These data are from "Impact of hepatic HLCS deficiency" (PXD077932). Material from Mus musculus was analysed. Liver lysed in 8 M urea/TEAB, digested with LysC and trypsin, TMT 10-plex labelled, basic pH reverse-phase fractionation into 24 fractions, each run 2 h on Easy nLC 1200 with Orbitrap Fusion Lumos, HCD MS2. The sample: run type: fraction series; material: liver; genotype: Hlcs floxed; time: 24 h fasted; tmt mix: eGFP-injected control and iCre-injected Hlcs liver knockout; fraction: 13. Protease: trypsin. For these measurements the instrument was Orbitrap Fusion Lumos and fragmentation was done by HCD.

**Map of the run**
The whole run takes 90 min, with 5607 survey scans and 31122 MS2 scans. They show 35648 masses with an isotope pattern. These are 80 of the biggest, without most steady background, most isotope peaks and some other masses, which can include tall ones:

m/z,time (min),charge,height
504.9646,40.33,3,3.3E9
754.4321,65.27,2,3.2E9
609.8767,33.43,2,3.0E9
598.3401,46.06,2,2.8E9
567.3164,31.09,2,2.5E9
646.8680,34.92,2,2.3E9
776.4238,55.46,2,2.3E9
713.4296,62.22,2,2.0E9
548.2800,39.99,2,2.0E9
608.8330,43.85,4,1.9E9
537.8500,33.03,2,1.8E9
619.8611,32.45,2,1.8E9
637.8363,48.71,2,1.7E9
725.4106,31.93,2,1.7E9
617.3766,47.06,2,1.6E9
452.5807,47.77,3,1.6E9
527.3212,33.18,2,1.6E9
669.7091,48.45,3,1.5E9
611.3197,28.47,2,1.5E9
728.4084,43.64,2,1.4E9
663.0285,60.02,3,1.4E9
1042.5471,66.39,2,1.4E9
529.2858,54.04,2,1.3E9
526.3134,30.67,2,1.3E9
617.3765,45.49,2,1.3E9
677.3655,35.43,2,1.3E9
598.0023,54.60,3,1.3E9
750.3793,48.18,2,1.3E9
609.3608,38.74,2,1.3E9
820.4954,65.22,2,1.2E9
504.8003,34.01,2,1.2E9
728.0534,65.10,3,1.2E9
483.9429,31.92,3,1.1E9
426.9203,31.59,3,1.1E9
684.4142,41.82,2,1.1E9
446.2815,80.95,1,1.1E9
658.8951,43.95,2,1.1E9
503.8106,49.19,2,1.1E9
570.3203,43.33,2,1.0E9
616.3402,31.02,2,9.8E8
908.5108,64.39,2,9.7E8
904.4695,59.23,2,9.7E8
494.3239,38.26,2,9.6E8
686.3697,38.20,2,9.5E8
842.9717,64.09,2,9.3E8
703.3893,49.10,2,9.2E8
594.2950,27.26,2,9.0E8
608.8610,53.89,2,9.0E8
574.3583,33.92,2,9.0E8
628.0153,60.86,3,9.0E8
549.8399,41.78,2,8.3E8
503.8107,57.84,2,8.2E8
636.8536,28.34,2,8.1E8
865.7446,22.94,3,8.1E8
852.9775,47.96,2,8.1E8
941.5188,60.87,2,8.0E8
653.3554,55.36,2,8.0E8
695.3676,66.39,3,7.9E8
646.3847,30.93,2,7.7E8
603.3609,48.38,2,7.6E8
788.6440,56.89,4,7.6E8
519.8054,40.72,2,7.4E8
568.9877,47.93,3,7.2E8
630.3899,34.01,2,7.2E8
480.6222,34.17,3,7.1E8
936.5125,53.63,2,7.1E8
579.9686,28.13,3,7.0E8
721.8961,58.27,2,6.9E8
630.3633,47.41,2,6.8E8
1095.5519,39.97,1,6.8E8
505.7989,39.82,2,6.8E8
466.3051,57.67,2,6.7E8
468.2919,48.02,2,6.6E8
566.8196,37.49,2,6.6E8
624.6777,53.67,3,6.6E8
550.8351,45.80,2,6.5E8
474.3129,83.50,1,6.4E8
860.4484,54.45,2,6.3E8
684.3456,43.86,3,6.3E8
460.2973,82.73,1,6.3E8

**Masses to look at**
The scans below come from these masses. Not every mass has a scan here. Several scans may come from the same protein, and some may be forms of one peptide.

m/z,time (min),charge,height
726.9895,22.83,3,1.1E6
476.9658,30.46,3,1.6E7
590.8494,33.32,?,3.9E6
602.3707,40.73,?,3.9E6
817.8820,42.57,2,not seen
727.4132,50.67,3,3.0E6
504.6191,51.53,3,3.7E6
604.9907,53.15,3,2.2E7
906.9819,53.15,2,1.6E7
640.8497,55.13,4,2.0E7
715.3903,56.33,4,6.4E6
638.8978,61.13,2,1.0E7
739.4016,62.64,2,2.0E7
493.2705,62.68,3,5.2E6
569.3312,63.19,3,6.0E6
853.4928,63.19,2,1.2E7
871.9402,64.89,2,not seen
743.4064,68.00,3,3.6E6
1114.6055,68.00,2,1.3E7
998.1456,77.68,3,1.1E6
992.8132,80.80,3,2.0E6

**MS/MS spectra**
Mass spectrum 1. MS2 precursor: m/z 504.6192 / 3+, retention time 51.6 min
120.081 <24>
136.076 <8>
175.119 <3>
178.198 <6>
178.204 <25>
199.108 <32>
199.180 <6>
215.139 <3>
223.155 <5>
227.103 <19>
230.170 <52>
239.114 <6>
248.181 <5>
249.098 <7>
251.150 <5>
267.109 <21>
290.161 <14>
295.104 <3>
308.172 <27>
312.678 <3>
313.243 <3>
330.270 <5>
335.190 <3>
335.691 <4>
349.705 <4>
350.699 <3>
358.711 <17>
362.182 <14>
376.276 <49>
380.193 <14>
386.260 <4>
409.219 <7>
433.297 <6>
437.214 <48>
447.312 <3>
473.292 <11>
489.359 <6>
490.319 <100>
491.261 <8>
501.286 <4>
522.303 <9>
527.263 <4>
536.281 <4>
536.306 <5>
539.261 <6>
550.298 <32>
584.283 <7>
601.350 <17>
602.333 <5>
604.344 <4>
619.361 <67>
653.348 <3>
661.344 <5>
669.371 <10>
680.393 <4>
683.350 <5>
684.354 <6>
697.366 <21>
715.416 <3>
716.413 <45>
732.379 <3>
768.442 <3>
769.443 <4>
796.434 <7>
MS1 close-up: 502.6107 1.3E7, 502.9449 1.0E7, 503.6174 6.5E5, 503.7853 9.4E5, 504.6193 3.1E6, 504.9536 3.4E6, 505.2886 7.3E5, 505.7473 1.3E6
Peptide matches: {"GIHELFVPENK[+229.1629]": 0.99}
From: Bifunctional 3'-phosphoadenosine 5'-phosphosulfate synthase 2 (Papss2, O88428)
Ion assignments: 376.276 is y1 +K[+229.1629] | 490.319 is y2 +N | 619.361 is y3 +E | 716.413 is y4 +P | 358.711 is y4^2 | 308.172 is b3 +GIH | 437.214 is b4 +E | 550.298 is b5 +L | 697.366 is b6 +F | 796.434 is b7 +V | 473.292 is y2-NH3 | 601.350 is y3-H2O | 602.333 is y3-NH3 | 349.705 is y4-H2O^2 | 290.161 is b3-H2O | 409.219 is a4 | 522.303 is a5 | 669.371 is a6 | 768.442 is a7 | 199.108 is int. PE-CO | 223.155 is int. IH-CO | 227.103 is int. PE | 239.114 is int. HE-CO | 249.098 is int. HE-H2O | 251.150 is int. IH | 267.109 is int. HE | 362.182 is int. IHE-H2O | 380.193 is int. IHE | 527.263 is int. HELF | 120.081 is imm F | 230.170 is tag ion

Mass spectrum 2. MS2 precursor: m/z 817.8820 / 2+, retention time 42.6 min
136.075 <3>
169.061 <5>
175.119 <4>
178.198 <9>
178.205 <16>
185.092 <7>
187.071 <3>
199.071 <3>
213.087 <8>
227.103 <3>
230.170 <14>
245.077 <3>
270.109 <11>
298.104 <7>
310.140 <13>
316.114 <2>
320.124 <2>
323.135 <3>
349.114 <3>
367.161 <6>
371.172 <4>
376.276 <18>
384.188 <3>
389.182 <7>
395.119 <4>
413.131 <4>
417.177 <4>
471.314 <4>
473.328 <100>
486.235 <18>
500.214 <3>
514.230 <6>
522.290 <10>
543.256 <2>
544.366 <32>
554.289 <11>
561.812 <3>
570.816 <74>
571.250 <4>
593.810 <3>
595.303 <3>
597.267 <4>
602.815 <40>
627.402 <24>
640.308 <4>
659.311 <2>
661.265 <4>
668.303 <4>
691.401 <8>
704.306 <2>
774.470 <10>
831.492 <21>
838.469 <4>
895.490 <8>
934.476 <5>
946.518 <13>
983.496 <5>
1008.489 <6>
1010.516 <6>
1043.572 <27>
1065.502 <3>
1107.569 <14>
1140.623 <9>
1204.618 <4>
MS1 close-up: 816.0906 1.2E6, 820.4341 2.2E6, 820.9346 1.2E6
Peptide matches: {"EGEDPPDGFM[+15.9949]APK[+229.1629]": 0.99}
From: Bifunctional 3'-phosphoadenosine 5'-phosphosulfate synthase 2 (Papss2, O88428)
Ion assignments: 376.276 is y1 +K[+229.1629] | 473.328 is y2 +P | 544.366 is y3 +A | 691.401 is y4 +M[+15.9949] | 838.469 is y5 +F | 895.490 is y6 +G | 1010.516 is y7 +D | 1107.569 is y8 +P | 554.289 is y8^2 | 1204.618 is y9 +P | 602.815 is y9^2 | 187.071 is b2 +EG | 316.114 is b3 +E | 627.402 is y4-CH4SO | 774.470 is y5-CH4SO | 831.492 is y6-CH4SO | 946.518 is y7-CH4SO | 1043.572 is y8-CH4SO | 522.290 is y8-CH4SO^2 | 1140.623 is y9-CH4SO | 570.816 is y9-CH4SO^2 | 593.810 is y9-H2O^2 | 169.061 is b2-H2O | 298.104 is b3-H2O | 413.131 is b4-H2O | 185.092 is int. DP-CO | 213.087 is int. DP | 245.077 is int. ED | 270.109 is int. PDG | 310.140 is int. DPP | 320.124 is int. DGF | 367.161 is int. PPDG | 417.177 is int. PDGF | 514.230 is int. PPDGF | 661.265 is int. PPDGFM[+15.9949] | 230.170 is tag ion

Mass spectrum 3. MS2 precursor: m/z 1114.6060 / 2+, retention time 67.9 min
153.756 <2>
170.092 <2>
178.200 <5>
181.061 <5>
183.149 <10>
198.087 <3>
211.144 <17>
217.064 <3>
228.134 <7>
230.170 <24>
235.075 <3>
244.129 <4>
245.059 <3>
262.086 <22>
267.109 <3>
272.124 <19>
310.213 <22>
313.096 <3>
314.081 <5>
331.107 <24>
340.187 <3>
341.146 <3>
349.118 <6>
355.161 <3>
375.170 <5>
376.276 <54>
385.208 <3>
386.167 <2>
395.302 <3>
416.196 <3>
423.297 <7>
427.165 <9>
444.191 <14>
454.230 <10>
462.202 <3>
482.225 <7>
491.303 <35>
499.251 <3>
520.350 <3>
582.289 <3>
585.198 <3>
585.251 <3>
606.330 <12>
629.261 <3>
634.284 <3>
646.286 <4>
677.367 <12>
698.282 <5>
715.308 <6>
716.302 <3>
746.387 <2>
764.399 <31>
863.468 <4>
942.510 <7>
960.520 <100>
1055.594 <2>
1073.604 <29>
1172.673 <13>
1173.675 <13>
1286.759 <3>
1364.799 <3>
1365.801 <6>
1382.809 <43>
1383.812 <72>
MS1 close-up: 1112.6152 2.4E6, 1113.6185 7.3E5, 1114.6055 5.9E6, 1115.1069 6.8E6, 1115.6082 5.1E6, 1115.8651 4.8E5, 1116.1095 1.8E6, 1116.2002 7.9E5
Peptide matches: {"DGVINM[+15.9949]SIPIVLPVSADDK[+229.1629]": 0.99}
From: Bifunctional 3'-phosphoadenosine 5'-phosphosulfate synthase 2 (Papss2, O88428)
Ion assignments: 376.276 is y1 +K[+229.1629] | 491.303 is y2 +D | 606.330 is y3 +D | 677.367 is y4 +A | 764.399 is y5 +S | 863.468 is y6 +V | 960.520 is y7 +P | 1073.604 is y8 +L | 1172.673 is y9 +V | 1382.809 is y11 +PI | 272.124 is b3 +DGV | 385.208 is b4 +I | 499.251 is b5 +N | 646.286 is b6 +M[+15.9949] | 746.387 is y5-H2O | 942.510 is y7-H2O | 1055.594 is y8-H2O | 1364.799 is y11-H2O | 482.225 is b5-NH3 | 582.289 is b6-CH4SO | 629.261 is b6-NH3 | 715.308 is b7-H2O | 244.129 is a3 | 183.149 is int. IP-CO | 211.144 is int. IP | 217.064 is int. M[+15.9949]S-H2O | 228.134 is int. IN | 235.075 is int. M[+15.9949]S | 262.086 is int. NM[+15.9949] | 310.213 is int. PIV | 331.107 is int. NM[+15.9949]S-H2O | 349.118 is int. NM[+15.9949]S | 375.170 is int. INM[+15.9949] | 423.297 is int. IPIV | 462.202 is int. INM[+15.9949]S | 520.350 is int. PIVLP | 585.251 is int. PVSADD | 230.170 is tag ion | 1173.675 is y9 isotope | 1383.812 is y11 isotope

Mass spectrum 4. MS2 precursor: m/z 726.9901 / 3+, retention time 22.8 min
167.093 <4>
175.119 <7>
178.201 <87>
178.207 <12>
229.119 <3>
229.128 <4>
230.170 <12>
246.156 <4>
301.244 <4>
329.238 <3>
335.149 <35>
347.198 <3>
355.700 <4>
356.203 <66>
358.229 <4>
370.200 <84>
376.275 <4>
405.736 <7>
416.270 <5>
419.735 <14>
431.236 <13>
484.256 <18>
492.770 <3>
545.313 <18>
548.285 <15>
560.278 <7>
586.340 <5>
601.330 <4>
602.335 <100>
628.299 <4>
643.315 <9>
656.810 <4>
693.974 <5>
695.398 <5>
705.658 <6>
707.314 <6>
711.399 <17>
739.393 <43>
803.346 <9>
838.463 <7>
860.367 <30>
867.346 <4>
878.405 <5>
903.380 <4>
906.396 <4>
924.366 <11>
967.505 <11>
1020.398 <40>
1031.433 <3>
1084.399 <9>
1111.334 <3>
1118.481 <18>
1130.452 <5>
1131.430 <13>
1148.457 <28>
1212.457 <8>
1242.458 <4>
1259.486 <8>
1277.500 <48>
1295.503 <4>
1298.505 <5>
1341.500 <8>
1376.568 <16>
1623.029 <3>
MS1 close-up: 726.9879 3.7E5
Peptide matches: {"[+229.1629]-VSEGHVEQC[+57.0215]GC[+57.0215]M[+15.9949]EGQAR": 0.99}
From: Hepatocyte growth factor activator serine protease (Hgfac, Q9R098)
Ion assignments: 175.119 is y1 +R | 246.156 is y2 +A | 431.236 is y4 +GQ | 560.278 is y5 +E | 707.314 is y6 +M[+15.9949] | 867.346 is y7 +C[+57.0215] | 924.366 is y8 +G | 1084.399 is y9 +C[+57.0215] | 1212.457 is y10 +Q | 1341.500 is y11 +E | 329.238 is b1 +[+229.1629]-V | 416.270 is b2 +S | 545.313 is b3 +E | 602.335 is b4 +G | 739.393 is b5 +H | 370.200 is b5^2 | 838.463 is b6 +V | 419.735 is b6^2 | 967.505 is b7 +E | 484.256 is b7^2 | 548.285 is b8^2 +Q | 628.299 is b9^2 +C[+57.0215] | 656.810 is b10^2 +G | 903.380 is b14^2 | 229.128 is y2-NH3 | 356.203 is y3-H2O | 643.315 is y6-CH4SO | 803.346 is y7-CH4SO | 860.367 is y8-CH4SO | 1020.398 is y9-CH4SO | 1148.457 is y10-CH4SO | 1277.500 is y11-CH4SO | 1376.568 is y12-CH4SO | 301.244 is a1 | 711.399 is a5 | 705.658 is precursor-CH4SO^3 | 229.119 is int. VE | 230.170 is tag ion

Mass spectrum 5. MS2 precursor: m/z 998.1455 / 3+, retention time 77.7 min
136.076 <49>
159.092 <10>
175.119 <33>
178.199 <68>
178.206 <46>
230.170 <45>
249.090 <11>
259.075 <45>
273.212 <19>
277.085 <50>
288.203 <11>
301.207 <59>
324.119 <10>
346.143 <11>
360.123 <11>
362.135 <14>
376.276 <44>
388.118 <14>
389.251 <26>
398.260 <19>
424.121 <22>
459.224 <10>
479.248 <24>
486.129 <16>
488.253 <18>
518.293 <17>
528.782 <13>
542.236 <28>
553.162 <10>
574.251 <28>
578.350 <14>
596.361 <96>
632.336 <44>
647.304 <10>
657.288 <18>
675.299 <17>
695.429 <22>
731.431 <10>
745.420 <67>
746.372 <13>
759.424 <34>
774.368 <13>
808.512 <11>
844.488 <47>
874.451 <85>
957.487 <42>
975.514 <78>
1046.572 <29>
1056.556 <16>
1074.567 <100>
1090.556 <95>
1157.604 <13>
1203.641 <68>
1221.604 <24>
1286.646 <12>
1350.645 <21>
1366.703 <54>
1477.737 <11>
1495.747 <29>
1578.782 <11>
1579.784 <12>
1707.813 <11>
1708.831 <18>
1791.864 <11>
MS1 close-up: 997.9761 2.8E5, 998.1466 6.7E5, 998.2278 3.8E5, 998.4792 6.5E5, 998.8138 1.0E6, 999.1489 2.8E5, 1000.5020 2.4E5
Peptide matches: {"[+229.1629]-APPTYDTVM[+15.9949]EM[+15.9949]EYLDMVLNETLR": 0.99}
From: Cytochrome P450 3A11 (Cyp3a11, Q64459) (or a close relative)
Ion assignments: 175.119 is y1 +R | 288.203 is y2 +L | 389.251 is y3 +T | 518.293 is y4 +E | 632.336 is y5 +N | 745.420 is y6 +L | 844.488 is y7 +V | 1090.556 is y9 +DM | 1203.641 is y10 +L | 1366.703 is y11 +Y | 1495.747 is y12 +E | 301.207 is b1 +[+229.1629]-A | 398.260 is b2 +P | 596.361 is b4 +PT | 759.424 is b5 +Y | 874.451 is b6 +D | 1074.567 is b8 +TV | 1221.604 is b9 +M[+15.9949] | 1350.645 is b10 +E | 1477.737 is y12-H2O | 1578.782 is y13-CH4SO | 578.350 is b4-H2O | 957.487 is b7-H2O | 1056.556 is b8-H2O | 1157.604 is b9-CH4SO | 1286.646 is b10-CH4SO | 273.212 is a1 | 731.431 is a5 | 1046.572 is a8 | 249.090 is int. M[+15.9949]E-CO | 259.075 is int. M[+15.9949]E-H2O | 277.085 is int. M[+15.9949]E | 346.143 is int. DMV | 424.121 is int. M[+15.9949]EM[+15.9949] | 459.224 is int. PPTY | 553.162 is int. M[+15.9949]EM[+15.9949]E | 574.251 is int. PPTYD | 675.299 is int. PPTYDT | 136.076 is imm Y | 230.170 is tag ion | 1579.784 is y13-CH4SO isotope

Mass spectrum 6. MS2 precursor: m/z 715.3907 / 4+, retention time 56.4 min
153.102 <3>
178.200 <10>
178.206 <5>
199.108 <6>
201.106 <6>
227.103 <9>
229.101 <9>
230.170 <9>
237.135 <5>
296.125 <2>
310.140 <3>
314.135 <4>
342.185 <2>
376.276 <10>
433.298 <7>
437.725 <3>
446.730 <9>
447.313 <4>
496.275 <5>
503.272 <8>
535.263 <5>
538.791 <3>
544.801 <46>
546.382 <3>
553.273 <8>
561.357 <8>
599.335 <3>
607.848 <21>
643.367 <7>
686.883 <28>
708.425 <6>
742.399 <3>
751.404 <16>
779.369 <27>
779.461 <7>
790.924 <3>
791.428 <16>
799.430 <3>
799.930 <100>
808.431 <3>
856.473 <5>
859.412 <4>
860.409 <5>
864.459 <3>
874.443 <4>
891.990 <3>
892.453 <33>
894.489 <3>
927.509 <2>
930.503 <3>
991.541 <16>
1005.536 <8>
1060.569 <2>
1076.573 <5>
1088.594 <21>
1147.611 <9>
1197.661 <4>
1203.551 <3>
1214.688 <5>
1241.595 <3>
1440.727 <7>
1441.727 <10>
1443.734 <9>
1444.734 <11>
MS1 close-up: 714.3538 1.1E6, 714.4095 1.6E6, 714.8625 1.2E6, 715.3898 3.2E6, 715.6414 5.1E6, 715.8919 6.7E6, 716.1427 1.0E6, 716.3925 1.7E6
Peptide matches: {"VHSQTPEILAALPESAPAVRPTC[+57.0215]GK[+229.1629]": 0.99}
From: Hepatocyte growth factor activator serine protease (Hgfac, Q9R098)
Ion assignments: 376.276 is y1 +K[+229.1629] | 433.298 is y2 +G | 791.428 is y5 +PTC[+57.0215] | 1214.688 is y9 | 607.848 is y9^2 | 643.367 is y10^2 +A | 686.883 is y11^2 +S | 751.404 is y12^2 +E | 799.930 is y13^2 +P | 856.473 is y14^2 +L | 891.990 is y15^2 +A | 927.509 is y16^2 +A | 237.135 is b2 +VH | 553.273 is b5 +SQT | 779.369 is b7 +PE | 892.453 is b8 +I | 446.730 is b8^2 | 1005.536 is b9 +L | 503.272 is b9^2 | 1076.573 is b10 +A | 538.791 is b10^2 | 1147.611 is b11 +A | 930.503 is y6-NH3 | 1197.661 is y9-NH3 | 599.335 is y9-NH3^2 | 742.399 is y12-H2O^2 | 790.924 is y13-H2O^2 | 535.263 is b5-H2O | 874.443 is b8-H2O | 437.725 is b8-H2O^2 | 864.459 is a8 | 199.108 is int. TP | 227.103 is int. PE | 296.125 is int. PES-H2O | 314.135 is int. PES | 230.170 is tag ion

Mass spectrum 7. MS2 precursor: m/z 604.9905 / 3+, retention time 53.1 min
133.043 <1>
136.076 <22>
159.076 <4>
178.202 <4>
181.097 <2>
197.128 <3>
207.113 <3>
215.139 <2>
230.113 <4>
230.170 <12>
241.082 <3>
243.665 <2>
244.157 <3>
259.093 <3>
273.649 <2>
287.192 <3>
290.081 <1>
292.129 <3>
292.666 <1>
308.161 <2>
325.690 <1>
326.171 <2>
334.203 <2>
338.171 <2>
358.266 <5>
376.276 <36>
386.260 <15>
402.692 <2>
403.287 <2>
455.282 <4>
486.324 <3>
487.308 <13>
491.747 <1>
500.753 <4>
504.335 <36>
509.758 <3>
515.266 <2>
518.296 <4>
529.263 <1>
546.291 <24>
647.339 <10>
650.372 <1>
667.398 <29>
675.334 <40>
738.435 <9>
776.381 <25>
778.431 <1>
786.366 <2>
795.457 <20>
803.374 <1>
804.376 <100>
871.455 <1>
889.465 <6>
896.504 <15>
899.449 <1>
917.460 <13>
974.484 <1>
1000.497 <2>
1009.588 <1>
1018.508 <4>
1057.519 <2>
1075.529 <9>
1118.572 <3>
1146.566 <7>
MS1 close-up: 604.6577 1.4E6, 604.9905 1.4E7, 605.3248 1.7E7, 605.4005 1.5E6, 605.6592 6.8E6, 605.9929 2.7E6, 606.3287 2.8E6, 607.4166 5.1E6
Peptide matches: {"[+229.1629]-GVC[+57.0215]EEITGAYQK[+229.1629]": 0.99}
From: Protein AMBP (Ambp, Q07456)
Ion assignments: 376.276 is y1 +K[+229.1629] | 504.335 is y2 +Q | 667.398 is y3 +Y | 334.203 is y3^2 | 738.435 is y4 +A | 795.457 is y5 +G | 896.504 is y6 +T | 1009.588 is y7 +I | 287.192 is b1 +[+229.1629]-G | 386.260 is b2 +V | 546.291 is b3 +C[+57.0215] | 675.334 is b4 +E | 804.376 is b5 +E | 917.460 is b6 +I | 1018.508 is b7 +T | 1075.529 is b8 +G | 1146.566 is b9 +A | 486.324 is y2-H2O | 487.308 is y2-NH3 | 244.157 is y2-NH3^2 | 650.372 is y3-NH3 | 325.690 is y3-NH3^2 | 778.431 is y5-NH3 | 786.366 is b5-H2O | 899.449 is b6-H2O | 1000.497 is b7-H2O | 1057.519 is b8-H2O | 358.266 is a2 | 518.296 is a3 | 647.339 is a4 | 776.381 is a5 | 889.465 is a6 | 1118.572 is a9 | 159.076 is int. TG | 197.128 is int. IT-H2O | 215.139 is int. IT | 230.113 is int. TGA | 241.082 is int. EE-H2O | 259.093 is int. EE | 290.081 is int. C[+57.0215]E | 292.129 is int. YQ | 133.043 is imm C(cam) | 136.076 is imm Y | 230.170 is tag ion

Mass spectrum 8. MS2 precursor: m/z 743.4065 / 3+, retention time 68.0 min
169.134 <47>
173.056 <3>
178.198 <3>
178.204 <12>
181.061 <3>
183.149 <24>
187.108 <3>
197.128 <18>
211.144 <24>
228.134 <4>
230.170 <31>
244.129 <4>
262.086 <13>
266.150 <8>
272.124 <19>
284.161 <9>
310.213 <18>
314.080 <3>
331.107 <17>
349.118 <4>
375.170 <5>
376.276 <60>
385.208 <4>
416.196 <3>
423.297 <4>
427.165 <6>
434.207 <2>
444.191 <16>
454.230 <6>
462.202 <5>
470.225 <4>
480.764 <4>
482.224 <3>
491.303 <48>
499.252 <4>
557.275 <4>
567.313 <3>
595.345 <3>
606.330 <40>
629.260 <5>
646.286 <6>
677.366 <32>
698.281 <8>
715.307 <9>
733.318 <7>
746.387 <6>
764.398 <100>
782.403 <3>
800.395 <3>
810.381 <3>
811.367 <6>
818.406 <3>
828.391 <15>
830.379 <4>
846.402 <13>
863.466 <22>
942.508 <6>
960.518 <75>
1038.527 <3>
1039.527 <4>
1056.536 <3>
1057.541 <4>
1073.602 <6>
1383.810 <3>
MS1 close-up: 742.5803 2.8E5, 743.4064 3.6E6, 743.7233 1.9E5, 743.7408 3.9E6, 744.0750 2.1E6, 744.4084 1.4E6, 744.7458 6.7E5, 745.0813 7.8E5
Same neutral mass as scan 3, at another charge and at about the same time. The peaks in common include that scan's y1, y2, y3, y4, y5, y6, y7 and y8.
Peptide matches: {"DGVINM[+15.9949]SIPIVLPVSADDK[+229.1629]": 0.99}
From: Bifunctional 3'-phosphoadenosine 5'-phosphosulfate synthase 2 (Papss2, O88428)
Ion assignments: 376.276 is y1 +K[+229.1629] | 491.303 is y2 +D | 606.330 is y3 +D | 677.366 is y4 +A | 764.398 is y5 +S | 863.466 is y6 +V | 960.518 is y7 +P | 480.764 is y7^2 | 1073.602 is y8 +L | 173.056 is b2 +DG | 272.124 is b3 +V | 385.208 is b4 +I | 499.252 is b5 +N | 646.286 is b6 +M[+15.9949] | 733.318 is b7 +S | 846.402 is b8 +I | 1056.536 is b10 +PI | 746.387 is y5-H2O | 942.508 is y7-H2O | 482.224 is b5-NH3 | 629.260 is b6-NH3 | 715.307 is b7-H2O | 782.403 is b8-CH4SO | 828.391 is b8-H2O | 1038.527 is b10-H2O | 244.129 is a3 | 818.406 is a8 | 169.134 is int. PV-CO | 183.149 is int. IP-CO | 187.108 is int. VS | 197.128 is int. PV | 211.144 is int. IP | 228.134 is int. IN | 262.086 is int. NM[+15.9949] | 266.150 is int. PVS-H2O | 284.161 is int. PVS | 310.213 is int. PIV | 331.107 is int. NM[+15.9949]S-H2O | 349.118 is int. NM[+15.9949]S | 375.170 is int. INM[+15.9949] | 423.297 is int. IPIV | 462.202 is int. INM[+15.9949]S | 470.225 is int. PVSAD | 230.170 is tag ion | 1039.527 is b10-H2O isotope

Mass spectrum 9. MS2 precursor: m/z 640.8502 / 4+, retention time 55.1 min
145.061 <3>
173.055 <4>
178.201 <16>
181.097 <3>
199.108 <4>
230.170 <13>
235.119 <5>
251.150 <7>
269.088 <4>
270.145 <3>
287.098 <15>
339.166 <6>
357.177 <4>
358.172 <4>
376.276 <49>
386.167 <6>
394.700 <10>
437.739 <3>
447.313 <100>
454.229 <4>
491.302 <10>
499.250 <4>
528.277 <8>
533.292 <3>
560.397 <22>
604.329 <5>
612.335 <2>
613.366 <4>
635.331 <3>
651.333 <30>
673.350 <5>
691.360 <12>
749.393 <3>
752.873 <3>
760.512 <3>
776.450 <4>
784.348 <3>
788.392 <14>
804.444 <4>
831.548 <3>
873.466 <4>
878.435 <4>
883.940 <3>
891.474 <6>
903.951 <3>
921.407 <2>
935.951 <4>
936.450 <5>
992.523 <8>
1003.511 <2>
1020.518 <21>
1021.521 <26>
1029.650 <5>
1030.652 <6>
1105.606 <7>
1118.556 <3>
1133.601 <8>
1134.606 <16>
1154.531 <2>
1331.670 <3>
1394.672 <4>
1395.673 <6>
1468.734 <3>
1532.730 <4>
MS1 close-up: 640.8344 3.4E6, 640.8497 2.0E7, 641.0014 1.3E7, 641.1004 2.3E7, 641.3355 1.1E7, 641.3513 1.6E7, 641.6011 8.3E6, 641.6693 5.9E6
Peptide matches: {"DGNVLLHEM[+15.9949]QIQHPTASLIAK[+229.1629]": 0.95}
From: T-complex protein 1 subunit zeta (Cct6a, P80317) (or a close relative)
Ion assignments: 376.276 is y1 +K[+229.1629] | 447.313 is y2 +A | 560.397 is y3 +I | 760.512 is y5 +SL | 831.548 is y6 +A | 1029.650 is y8 +PT | 173.055 is b2 +DG | 287.098 is b3 +N | 386.167 is b4 +V | 499.250 is b5 +L | 612.335 is b6 +L | 749.393 is b7 +H | 878.435 is b8 +E | 1394.672 is b12 | 269.088 is b3-H2O | 145.061 is a2 | 358.172 is a4 | 181.097 is int. PT-H2O | 199.108 is int. PT | 235.119 is int. HP | 251.150 is int. LH | 270.145 is int. PTA | 357.177 is int. PTAS | 230.170 is tag ion | 1030.652 is y8 isotope | 1395.673 is b12 isotope

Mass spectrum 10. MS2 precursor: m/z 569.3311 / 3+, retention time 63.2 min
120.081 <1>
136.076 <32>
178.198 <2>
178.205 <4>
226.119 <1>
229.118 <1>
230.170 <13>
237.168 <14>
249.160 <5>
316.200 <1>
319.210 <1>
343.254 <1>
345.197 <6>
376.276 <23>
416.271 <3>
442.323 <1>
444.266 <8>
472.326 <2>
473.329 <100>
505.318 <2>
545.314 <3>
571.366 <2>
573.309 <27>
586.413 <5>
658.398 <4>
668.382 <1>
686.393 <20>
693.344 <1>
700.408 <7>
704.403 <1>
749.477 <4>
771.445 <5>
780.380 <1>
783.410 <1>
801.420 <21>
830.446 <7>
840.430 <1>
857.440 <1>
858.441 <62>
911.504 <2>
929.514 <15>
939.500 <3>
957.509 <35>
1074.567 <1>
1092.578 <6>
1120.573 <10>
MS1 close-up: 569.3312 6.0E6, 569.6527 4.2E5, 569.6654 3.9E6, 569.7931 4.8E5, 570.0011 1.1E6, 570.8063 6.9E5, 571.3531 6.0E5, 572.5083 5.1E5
Peptide matches: {"[+229.1629]-DVELN[+0.9840]GVYIPK[+229.1629]": 0.99}
From: Cytochrome P450 3A11 (Cyp3a11, Q64459) (or a close relative)
Ion assignments: 376.276 is y1 +K[+229.1629] | 473.329 is y2 +P | 237.168 is y2^2 | 586.413 is y3 +I | 749.477 is y4 +Y | 345.197 is b1 +[+229.1629]-D | 444.266 is b2 +V | 573.309 is b3 +E | 686.393 is b4 +L | 801.420 is b5 +N[+0.9840] | 858.441 is b6 +G | 957.509 is b7 +V | 1120.573 is b8 +Y | 668.382 is b4-H2O | 783.410 is b5-H2O | 840.430 is b6-H2O | 939.500 is b7-H2O | 416.271 is a2 | 545.314 is a3 | 658.398 is a4 | 830.446 is a6 | 929.514 is a7 | 1092.578 is a8 | 229.118 is int. VE | 136.076 is imm Y | 230.170 is tag ion

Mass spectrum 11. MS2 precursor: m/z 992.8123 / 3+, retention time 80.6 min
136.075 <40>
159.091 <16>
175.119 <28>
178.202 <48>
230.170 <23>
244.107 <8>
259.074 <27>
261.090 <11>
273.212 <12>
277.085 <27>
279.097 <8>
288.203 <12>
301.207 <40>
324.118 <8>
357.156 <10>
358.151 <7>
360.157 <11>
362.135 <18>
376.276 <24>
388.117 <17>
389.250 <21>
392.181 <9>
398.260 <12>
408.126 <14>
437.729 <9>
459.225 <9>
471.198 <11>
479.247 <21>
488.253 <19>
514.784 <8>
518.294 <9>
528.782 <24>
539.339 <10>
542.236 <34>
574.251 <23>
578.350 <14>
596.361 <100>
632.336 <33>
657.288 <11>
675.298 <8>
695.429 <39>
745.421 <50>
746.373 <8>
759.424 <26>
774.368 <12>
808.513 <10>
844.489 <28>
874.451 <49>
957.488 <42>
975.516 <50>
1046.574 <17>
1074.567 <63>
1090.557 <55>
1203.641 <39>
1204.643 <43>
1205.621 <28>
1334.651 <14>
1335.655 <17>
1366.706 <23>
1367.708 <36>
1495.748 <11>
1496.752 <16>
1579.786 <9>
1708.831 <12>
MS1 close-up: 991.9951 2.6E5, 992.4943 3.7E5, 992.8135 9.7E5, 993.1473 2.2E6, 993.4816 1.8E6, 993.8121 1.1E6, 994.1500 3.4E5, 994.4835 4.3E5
Against scan 5, the neutral mass is about 16.00 Da lighter. The peaks in common include scan 5's y4, y5, y6, y7, y9, y10, y11 and y12. Shifted by that mass: that scan's b10 to 1334.651.
Peptide matches: {"[+229.1629]-APPTYDTVMEM[+15.9949]EYLDMVLNETLR": 0.99}
From: Cytochrome P450 3A11 (Cyp3a11, Q64459) (or a close relative)
Ion assignments: 175.119 is y1 +R | 288.203 is y2 +L | 389.250 is y3 +T | 518.294 is y4 +E | 632.336 is y5 +N | 745.421 is y6 +L | 844.489 is y7 +V | 1090.557 is y9 +DM | 1203.641 is y10 +L | 1366.706 is y11 +Y | 1495.748 is y12 +E | 301.207 is b1 +[+229.1629]-A | 398.260 is b2 +P | 596.361 is b4 +PT | 759.424 is b5 +Y | 874.451 is b6 +D | 1074.567 is b8 +TV | 1334.651 is b10 +ME | 578.350 is b4-H2O | 957.488 is b7-H2O | 273.212 is a1 | 1046.574 is a8 | 259.074 is int. EM[+15.9949]-H2O | 261.090 is int. ME | 277.085 is int. EM[+15.9949] | 279.097 is int. YD | 360.157 is int. VME | 392.181 is int. YLD | 408.126 is int. MEM[+15.9949] | 459.225 is int. PPTY | 574.251 is int. PPTYD | 675.298 is int. PPTYDT | 136.075 is imm Y | 230.170 is tag ion | 1204.643 is y10 isotope | 1335.655 is b10 isotope | 1367.708 is y11 isotope | 1496.752 is y12 isotope

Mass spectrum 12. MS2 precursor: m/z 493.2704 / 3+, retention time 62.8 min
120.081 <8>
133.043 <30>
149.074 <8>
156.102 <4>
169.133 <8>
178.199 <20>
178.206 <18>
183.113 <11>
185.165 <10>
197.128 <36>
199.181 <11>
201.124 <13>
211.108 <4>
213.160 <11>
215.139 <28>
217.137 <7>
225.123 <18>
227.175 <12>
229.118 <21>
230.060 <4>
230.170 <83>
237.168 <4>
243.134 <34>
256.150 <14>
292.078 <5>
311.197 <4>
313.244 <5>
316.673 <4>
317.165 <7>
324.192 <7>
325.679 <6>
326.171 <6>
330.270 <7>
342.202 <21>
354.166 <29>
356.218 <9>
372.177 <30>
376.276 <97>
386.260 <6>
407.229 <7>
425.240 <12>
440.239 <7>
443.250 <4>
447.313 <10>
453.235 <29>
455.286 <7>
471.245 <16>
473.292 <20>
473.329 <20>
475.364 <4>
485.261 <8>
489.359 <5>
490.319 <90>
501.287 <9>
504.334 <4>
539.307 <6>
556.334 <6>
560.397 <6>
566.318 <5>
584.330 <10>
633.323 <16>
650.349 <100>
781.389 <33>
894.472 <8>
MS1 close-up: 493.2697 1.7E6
Peptide matches: {"ELEVLLMC[+57.0215]NK[+229.1629]": 0.99}
From: Large ribosomal subunit protein eL32 (Rpl32, P62911)
Ion assignments: 376.276 is y1 +K[+229.1629] | 490.319 is y2 +N | 650.349 is y3 +C[+57.0215] | 325.679 is y3^2 | 781.389 is y4 +M | 894.472 is y5 +L | 243.134 is b2 +EL | 372.177 is b3 +E | 471.245 is b4 +V | 584.330 is b5 +L | 473.292 is y2-NH3 | 633.323 is y3-NH3 | 317.165 is y3-NH3^2 | 225.123 is b2-H2O | 354.166 is b3-H2O | 453.235 is b4-H2O | 566.318 is b5-H2O | 215.139 is a2 | 443.250 is a4 | 556.334 is a5 | 185.165 is int. VL-CO | 199.181 is int. LL-CO | 201.124 is int. EV-CO | 211.108 is int. EV-H2O | 213.160 is int. VL | 227.175 is int. LL | 229.118 is int. EV | 292.078 is int. MC[+57.0215] | 324.192 is int. LEV-H2O | 342.202 is int. LEV | 455.286 is int. LEVL | 133.043 is imm C(cam) | 230.170 is tag ion

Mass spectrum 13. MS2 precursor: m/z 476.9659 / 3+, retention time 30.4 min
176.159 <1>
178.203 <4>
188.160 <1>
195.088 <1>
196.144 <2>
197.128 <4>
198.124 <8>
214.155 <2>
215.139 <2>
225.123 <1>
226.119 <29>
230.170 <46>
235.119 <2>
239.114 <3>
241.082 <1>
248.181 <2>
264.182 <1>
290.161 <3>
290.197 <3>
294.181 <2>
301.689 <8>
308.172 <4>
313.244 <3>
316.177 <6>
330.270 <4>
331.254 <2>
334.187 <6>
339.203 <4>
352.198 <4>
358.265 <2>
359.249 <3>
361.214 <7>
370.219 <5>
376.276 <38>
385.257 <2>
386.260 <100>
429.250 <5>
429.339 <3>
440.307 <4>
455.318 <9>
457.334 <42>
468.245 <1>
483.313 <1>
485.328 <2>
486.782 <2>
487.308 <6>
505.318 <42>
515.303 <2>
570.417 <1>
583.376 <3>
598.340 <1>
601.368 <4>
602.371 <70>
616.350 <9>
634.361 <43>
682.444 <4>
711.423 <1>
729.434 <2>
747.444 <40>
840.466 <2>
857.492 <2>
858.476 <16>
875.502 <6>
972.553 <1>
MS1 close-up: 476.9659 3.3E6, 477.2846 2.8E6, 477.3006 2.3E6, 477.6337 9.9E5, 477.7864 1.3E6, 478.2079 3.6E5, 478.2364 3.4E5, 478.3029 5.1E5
Peptide matches: none found

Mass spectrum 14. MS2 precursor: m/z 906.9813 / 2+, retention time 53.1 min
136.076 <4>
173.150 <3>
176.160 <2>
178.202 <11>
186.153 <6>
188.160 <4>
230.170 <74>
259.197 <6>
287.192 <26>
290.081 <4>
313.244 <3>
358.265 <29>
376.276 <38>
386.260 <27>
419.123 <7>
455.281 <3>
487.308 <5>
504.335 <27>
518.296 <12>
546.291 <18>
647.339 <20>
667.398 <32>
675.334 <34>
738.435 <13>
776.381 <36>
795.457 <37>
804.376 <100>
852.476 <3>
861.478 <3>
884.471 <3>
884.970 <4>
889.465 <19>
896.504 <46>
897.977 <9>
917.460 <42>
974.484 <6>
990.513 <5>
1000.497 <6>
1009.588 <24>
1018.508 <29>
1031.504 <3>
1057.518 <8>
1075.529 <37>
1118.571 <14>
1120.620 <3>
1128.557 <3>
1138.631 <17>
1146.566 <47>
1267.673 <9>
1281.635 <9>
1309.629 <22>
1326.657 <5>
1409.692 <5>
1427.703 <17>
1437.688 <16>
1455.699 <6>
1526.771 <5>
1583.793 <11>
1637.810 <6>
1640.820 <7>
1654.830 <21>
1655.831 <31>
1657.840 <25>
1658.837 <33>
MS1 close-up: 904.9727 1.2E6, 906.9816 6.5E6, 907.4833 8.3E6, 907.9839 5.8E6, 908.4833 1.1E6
The same neutral mass as scan 7, at another charge and at about the same time. The peaks in common include that scan's b9, y1, y2, y3, y4, y5, y6 and y7.
Peptide matches: {"[+229.1629]-GVC[+57.0215]EEITGAYQK[+229.1629]": 0.99}
From: Protein AMBP (Ambp, Q07456)
Ion assignments: 376.276 is y1 +K[+229.1629] | 504.335 is y2 +Q | 667.398 is y3 +Y | 738.435 is y4 +A | 795.457 is y5 +G | 896.504 is y6 +T | 1009.588 is y7 +I | 1138.631 is y8 +E | 1267.673 is y9 +E | 1427.703 is y10 +C[+57.0215] | 1526.771 is y11 +V | 287.192 is b1 +[+229.1629]-G | 386.260 is b2 +V | 546.291 is b3 +C[+57.0215] | 675.334 is b4 +E | 804.376 is b5 +E | 917.460 is b6 +I | 1018.508 is b7 +T | 1075.529 is b8 +G | 1146.566 is b9 +A | 1309.629 is b10 +Y | 1437.688 is b11 +Q | 487.308 is y2-NH3 | 1120.620 is y8-H2O | 1409.692 is y10-H2O | 1000.497 is b7-H2O | 1057.518 is b8-H2O | 1128.557 is b9-H2O | 259.197 is a1 | 358.265 is a2 | 518.296 is a3 | 647.339 is a4 | 776.381 is a5 | 889.465 is a6 | 990.513 is a7 | 1118.571 is a9 | 1281.635 is a10 | 897.977 is precursor-H2O^2 | 290.081 is int. C[+57.0215]E | 419.123 is int. C[+57.0215]EE | 136.076 is imm Y | 230.170 is tag ion

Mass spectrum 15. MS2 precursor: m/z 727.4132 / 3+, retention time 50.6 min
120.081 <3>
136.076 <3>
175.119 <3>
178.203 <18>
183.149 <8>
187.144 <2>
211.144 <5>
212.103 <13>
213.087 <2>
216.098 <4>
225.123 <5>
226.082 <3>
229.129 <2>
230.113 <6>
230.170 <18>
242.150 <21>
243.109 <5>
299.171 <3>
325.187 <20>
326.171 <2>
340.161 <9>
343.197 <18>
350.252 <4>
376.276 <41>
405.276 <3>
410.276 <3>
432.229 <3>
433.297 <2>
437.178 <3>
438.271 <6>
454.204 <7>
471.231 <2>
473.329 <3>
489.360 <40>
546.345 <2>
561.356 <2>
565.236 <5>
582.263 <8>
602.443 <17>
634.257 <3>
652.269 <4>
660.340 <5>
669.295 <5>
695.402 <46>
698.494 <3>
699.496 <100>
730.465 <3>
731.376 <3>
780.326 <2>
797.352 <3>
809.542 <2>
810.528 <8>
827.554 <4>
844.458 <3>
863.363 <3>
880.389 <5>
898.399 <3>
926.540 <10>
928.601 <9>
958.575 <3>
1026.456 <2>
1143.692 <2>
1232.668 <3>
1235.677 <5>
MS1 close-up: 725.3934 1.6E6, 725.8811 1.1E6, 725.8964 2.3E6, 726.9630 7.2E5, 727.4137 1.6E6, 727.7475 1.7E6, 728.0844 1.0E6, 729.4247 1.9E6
Peptide matches: {"IQTLPNQNQSQTQPLLK[+229.1629]": 0.99}
From: Cell division cycle and apoptosis regulator protein 1 (Ccar1, Q8CH18)
Ion assignments: 376.276 is y1 +K[+229.1629] | 489.360 is y2 +L | 602.443 is y3 +L | 699.496 is y4 +P | 350.252 is y4^2 | 827.554 is y5 +Q | 928.601 is y6 +T | 1143.692 is y8 +SQ | 242.150 is b2 +IQ | 343.197 is b3 +T | 810.528 is y5-NH3 | 225.123 is b2-NH3 | 325.187 is b3-H2O | 326.171 is b3-NH3 | 438.271 is b4-H2O | 183.149 is int. LP-CO | 211.144 is int. LP | 212.103 is int. PN | 216.098 is int. QS | 230.113 is int. QT | 243.109 is int. NQ | 340.161 is int. PNQ | 454.204 is int. PNQN | 582.263 is int. PNQNQ | 669.295 is int. PNQNQS | 230.170 is tag ion

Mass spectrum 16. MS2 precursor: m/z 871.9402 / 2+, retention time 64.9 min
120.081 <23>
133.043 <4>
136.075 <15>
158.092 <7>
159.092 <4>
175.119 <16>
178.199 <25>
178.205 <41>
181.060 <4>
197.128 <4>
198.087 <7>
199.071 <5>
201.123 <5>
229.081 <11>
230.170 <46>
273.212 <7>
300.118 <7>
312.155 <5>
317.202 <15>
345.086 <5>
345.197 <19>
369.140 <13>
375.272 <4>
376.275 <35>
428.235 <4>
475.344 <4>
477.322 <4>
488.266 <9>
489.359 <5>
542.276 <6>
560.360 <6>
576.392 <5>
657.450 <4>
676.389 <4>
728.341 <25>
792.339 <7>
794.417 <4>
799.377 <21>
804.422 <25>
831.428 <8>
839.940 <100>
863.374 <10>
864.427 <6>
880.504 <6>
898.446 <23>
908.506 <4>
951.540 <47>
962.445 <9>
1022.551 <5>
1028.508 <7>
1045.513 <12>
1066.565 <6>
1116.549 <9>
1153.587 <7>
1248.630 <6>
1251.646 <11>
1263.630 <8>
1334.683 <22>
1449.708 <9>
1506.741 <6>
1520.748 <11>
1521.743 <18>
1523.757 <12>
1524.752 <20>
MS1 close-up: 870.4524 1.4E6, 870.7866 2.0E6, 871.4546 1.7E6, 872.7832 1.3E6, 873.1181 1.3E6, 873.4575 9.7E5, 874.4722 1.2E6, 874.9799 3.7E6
Peptide matches: {"[+229.1629]-DM[+15.9949]NADAVFAFQLR": 0.99}
From: Bifunctional 3'-phosphoadenosine 5'-phosphosulfate synthase 2 (Papss2, O88428) (or a close relative)
Ion assignments: 175.119 is y1 +R | 880.504 is y7 | 951.540 is y8 +A | 1066.565 is y9 +D | 1251.646 is y11 +NA | 345.197 is b1 +[+229.1629]-D | 792.339 is b5 | 863.374 is b6 +A | 962.445 is b7 +V | 158.092 is y1-NH3 | 1334.683 is y12-CH4SO | 428.235 is b2-CH4SO | 542.276 is b3-CH4SO | 728.341 is b5-CH4SO | 799.377 is b6-CH4SO | 898.446 is b7-CH4SO | 1045.513 is b8-CH4SO | 1116.549 is b9-CH4SO | 317.202 is a1 | 839.940 is precursor-CH4SO^2 | 120.081 is imm F | 230.170 is tag ion

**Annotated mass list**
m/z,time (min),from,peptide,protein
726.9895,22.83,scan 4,[+229.1629]-VSEGHVEQC[+57.0215]GC[+57.0215]M[+15.9949]EGQAR,Hgfac
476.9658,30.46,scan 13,not assigned,-
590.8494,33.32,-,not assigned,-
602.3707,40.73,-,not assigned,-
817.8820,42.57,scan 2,EGEDPPDGFM[+15.9949]APK[+229.1629],Papss2
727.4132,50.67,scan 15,IQTLPNQNQSQTQPLLK[+229.1629],Ccar1
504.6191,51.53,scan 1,GIHELFVPENK[+229.1629],Papss2
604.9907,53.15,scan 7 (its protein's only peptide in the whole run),[+229.1629]-GVC[+57.0215]EEITGAYQK[+229.1629],Ambp (rests on one peptide)
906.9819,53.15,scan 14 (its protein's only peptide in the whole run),[+229.1629]-GVC[+57.0215]EEITGAYQK[+229.1629],Ambp (rests on one peptide)
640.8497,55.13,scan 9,DGNVLLHEM[+15.9949]QIQHPTASLIAK[+229.1629],Cct6a (or a close relative)
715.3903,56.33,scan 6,VHSQTPEILAALPESAPAVRPTC[+57.0215]GK[+229.1629],Hgfac
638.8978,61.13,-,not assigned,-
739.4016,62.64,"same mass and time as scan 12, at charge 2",ELEVLLMC[+57.0215]NK[+229.1629],Rpl32
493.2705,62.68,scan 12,ELEVLLMC[+57.0215]NK[+229.1629],Rpl32
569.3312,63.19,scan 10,[+229.1629]-DVELN[+0.9840]GVYIPK[+229.1629],Cyp3a11 (or a close relative)
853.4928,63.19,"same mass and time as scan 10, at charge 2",[+229.1629]-DVELN[+0.9840]GVYIPK[+229.1629],Cyp3a11 (or a close relative)
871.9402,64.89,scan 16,[+229.1629]-DM[+15.9949]NADAVFAFQLR,Papss2 (or a close relative)
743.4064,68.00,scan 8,DGVINM[+15.9949]SIPIVLPVSADDK[+229.1629],Papss2
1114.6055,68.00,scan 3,DGVINM[+15.9949]SIPIVLPVSADDK[+229.1629],Papss2
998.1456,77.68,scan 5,[+229.1629]-APPTYDTVM[+15.9949]EM[+15.9949]EYLDMVLNETLR,Cyp3a11 (or a close relative)
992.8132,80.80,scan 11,[+229.1629]-APPTYDTVMEM[+15.9949]EYLDMVLNETLR,Cyp3a11 (or a close relative)

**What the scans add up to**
- Scans 1, 2, 3, 8 and 16: 4 peptides of Bifunctional 3'-phosphoadenosine 5'-phosphosulfate synthase 2 (Papss2, O88428). These scans cover residues 224-234, 295-313, 405-417 and 593-605 of its 621 residues. 1 of the peptides could also come from a close relative.
- Scans 4 and 6: 2 peptides of Hepatocyte growth factor activator serine protease (Hgfac, Q9R098). These scans cover residues 217-233 and 370-394 of its 653 residues.
- Scans 5, 10 and 11: 2 peptides of Cytochrome P450 3A11 (Cyp3a11, Q64459). These scans cover residues 344-366 and 381-391 of its 504 residues. Each could also come from a close relative.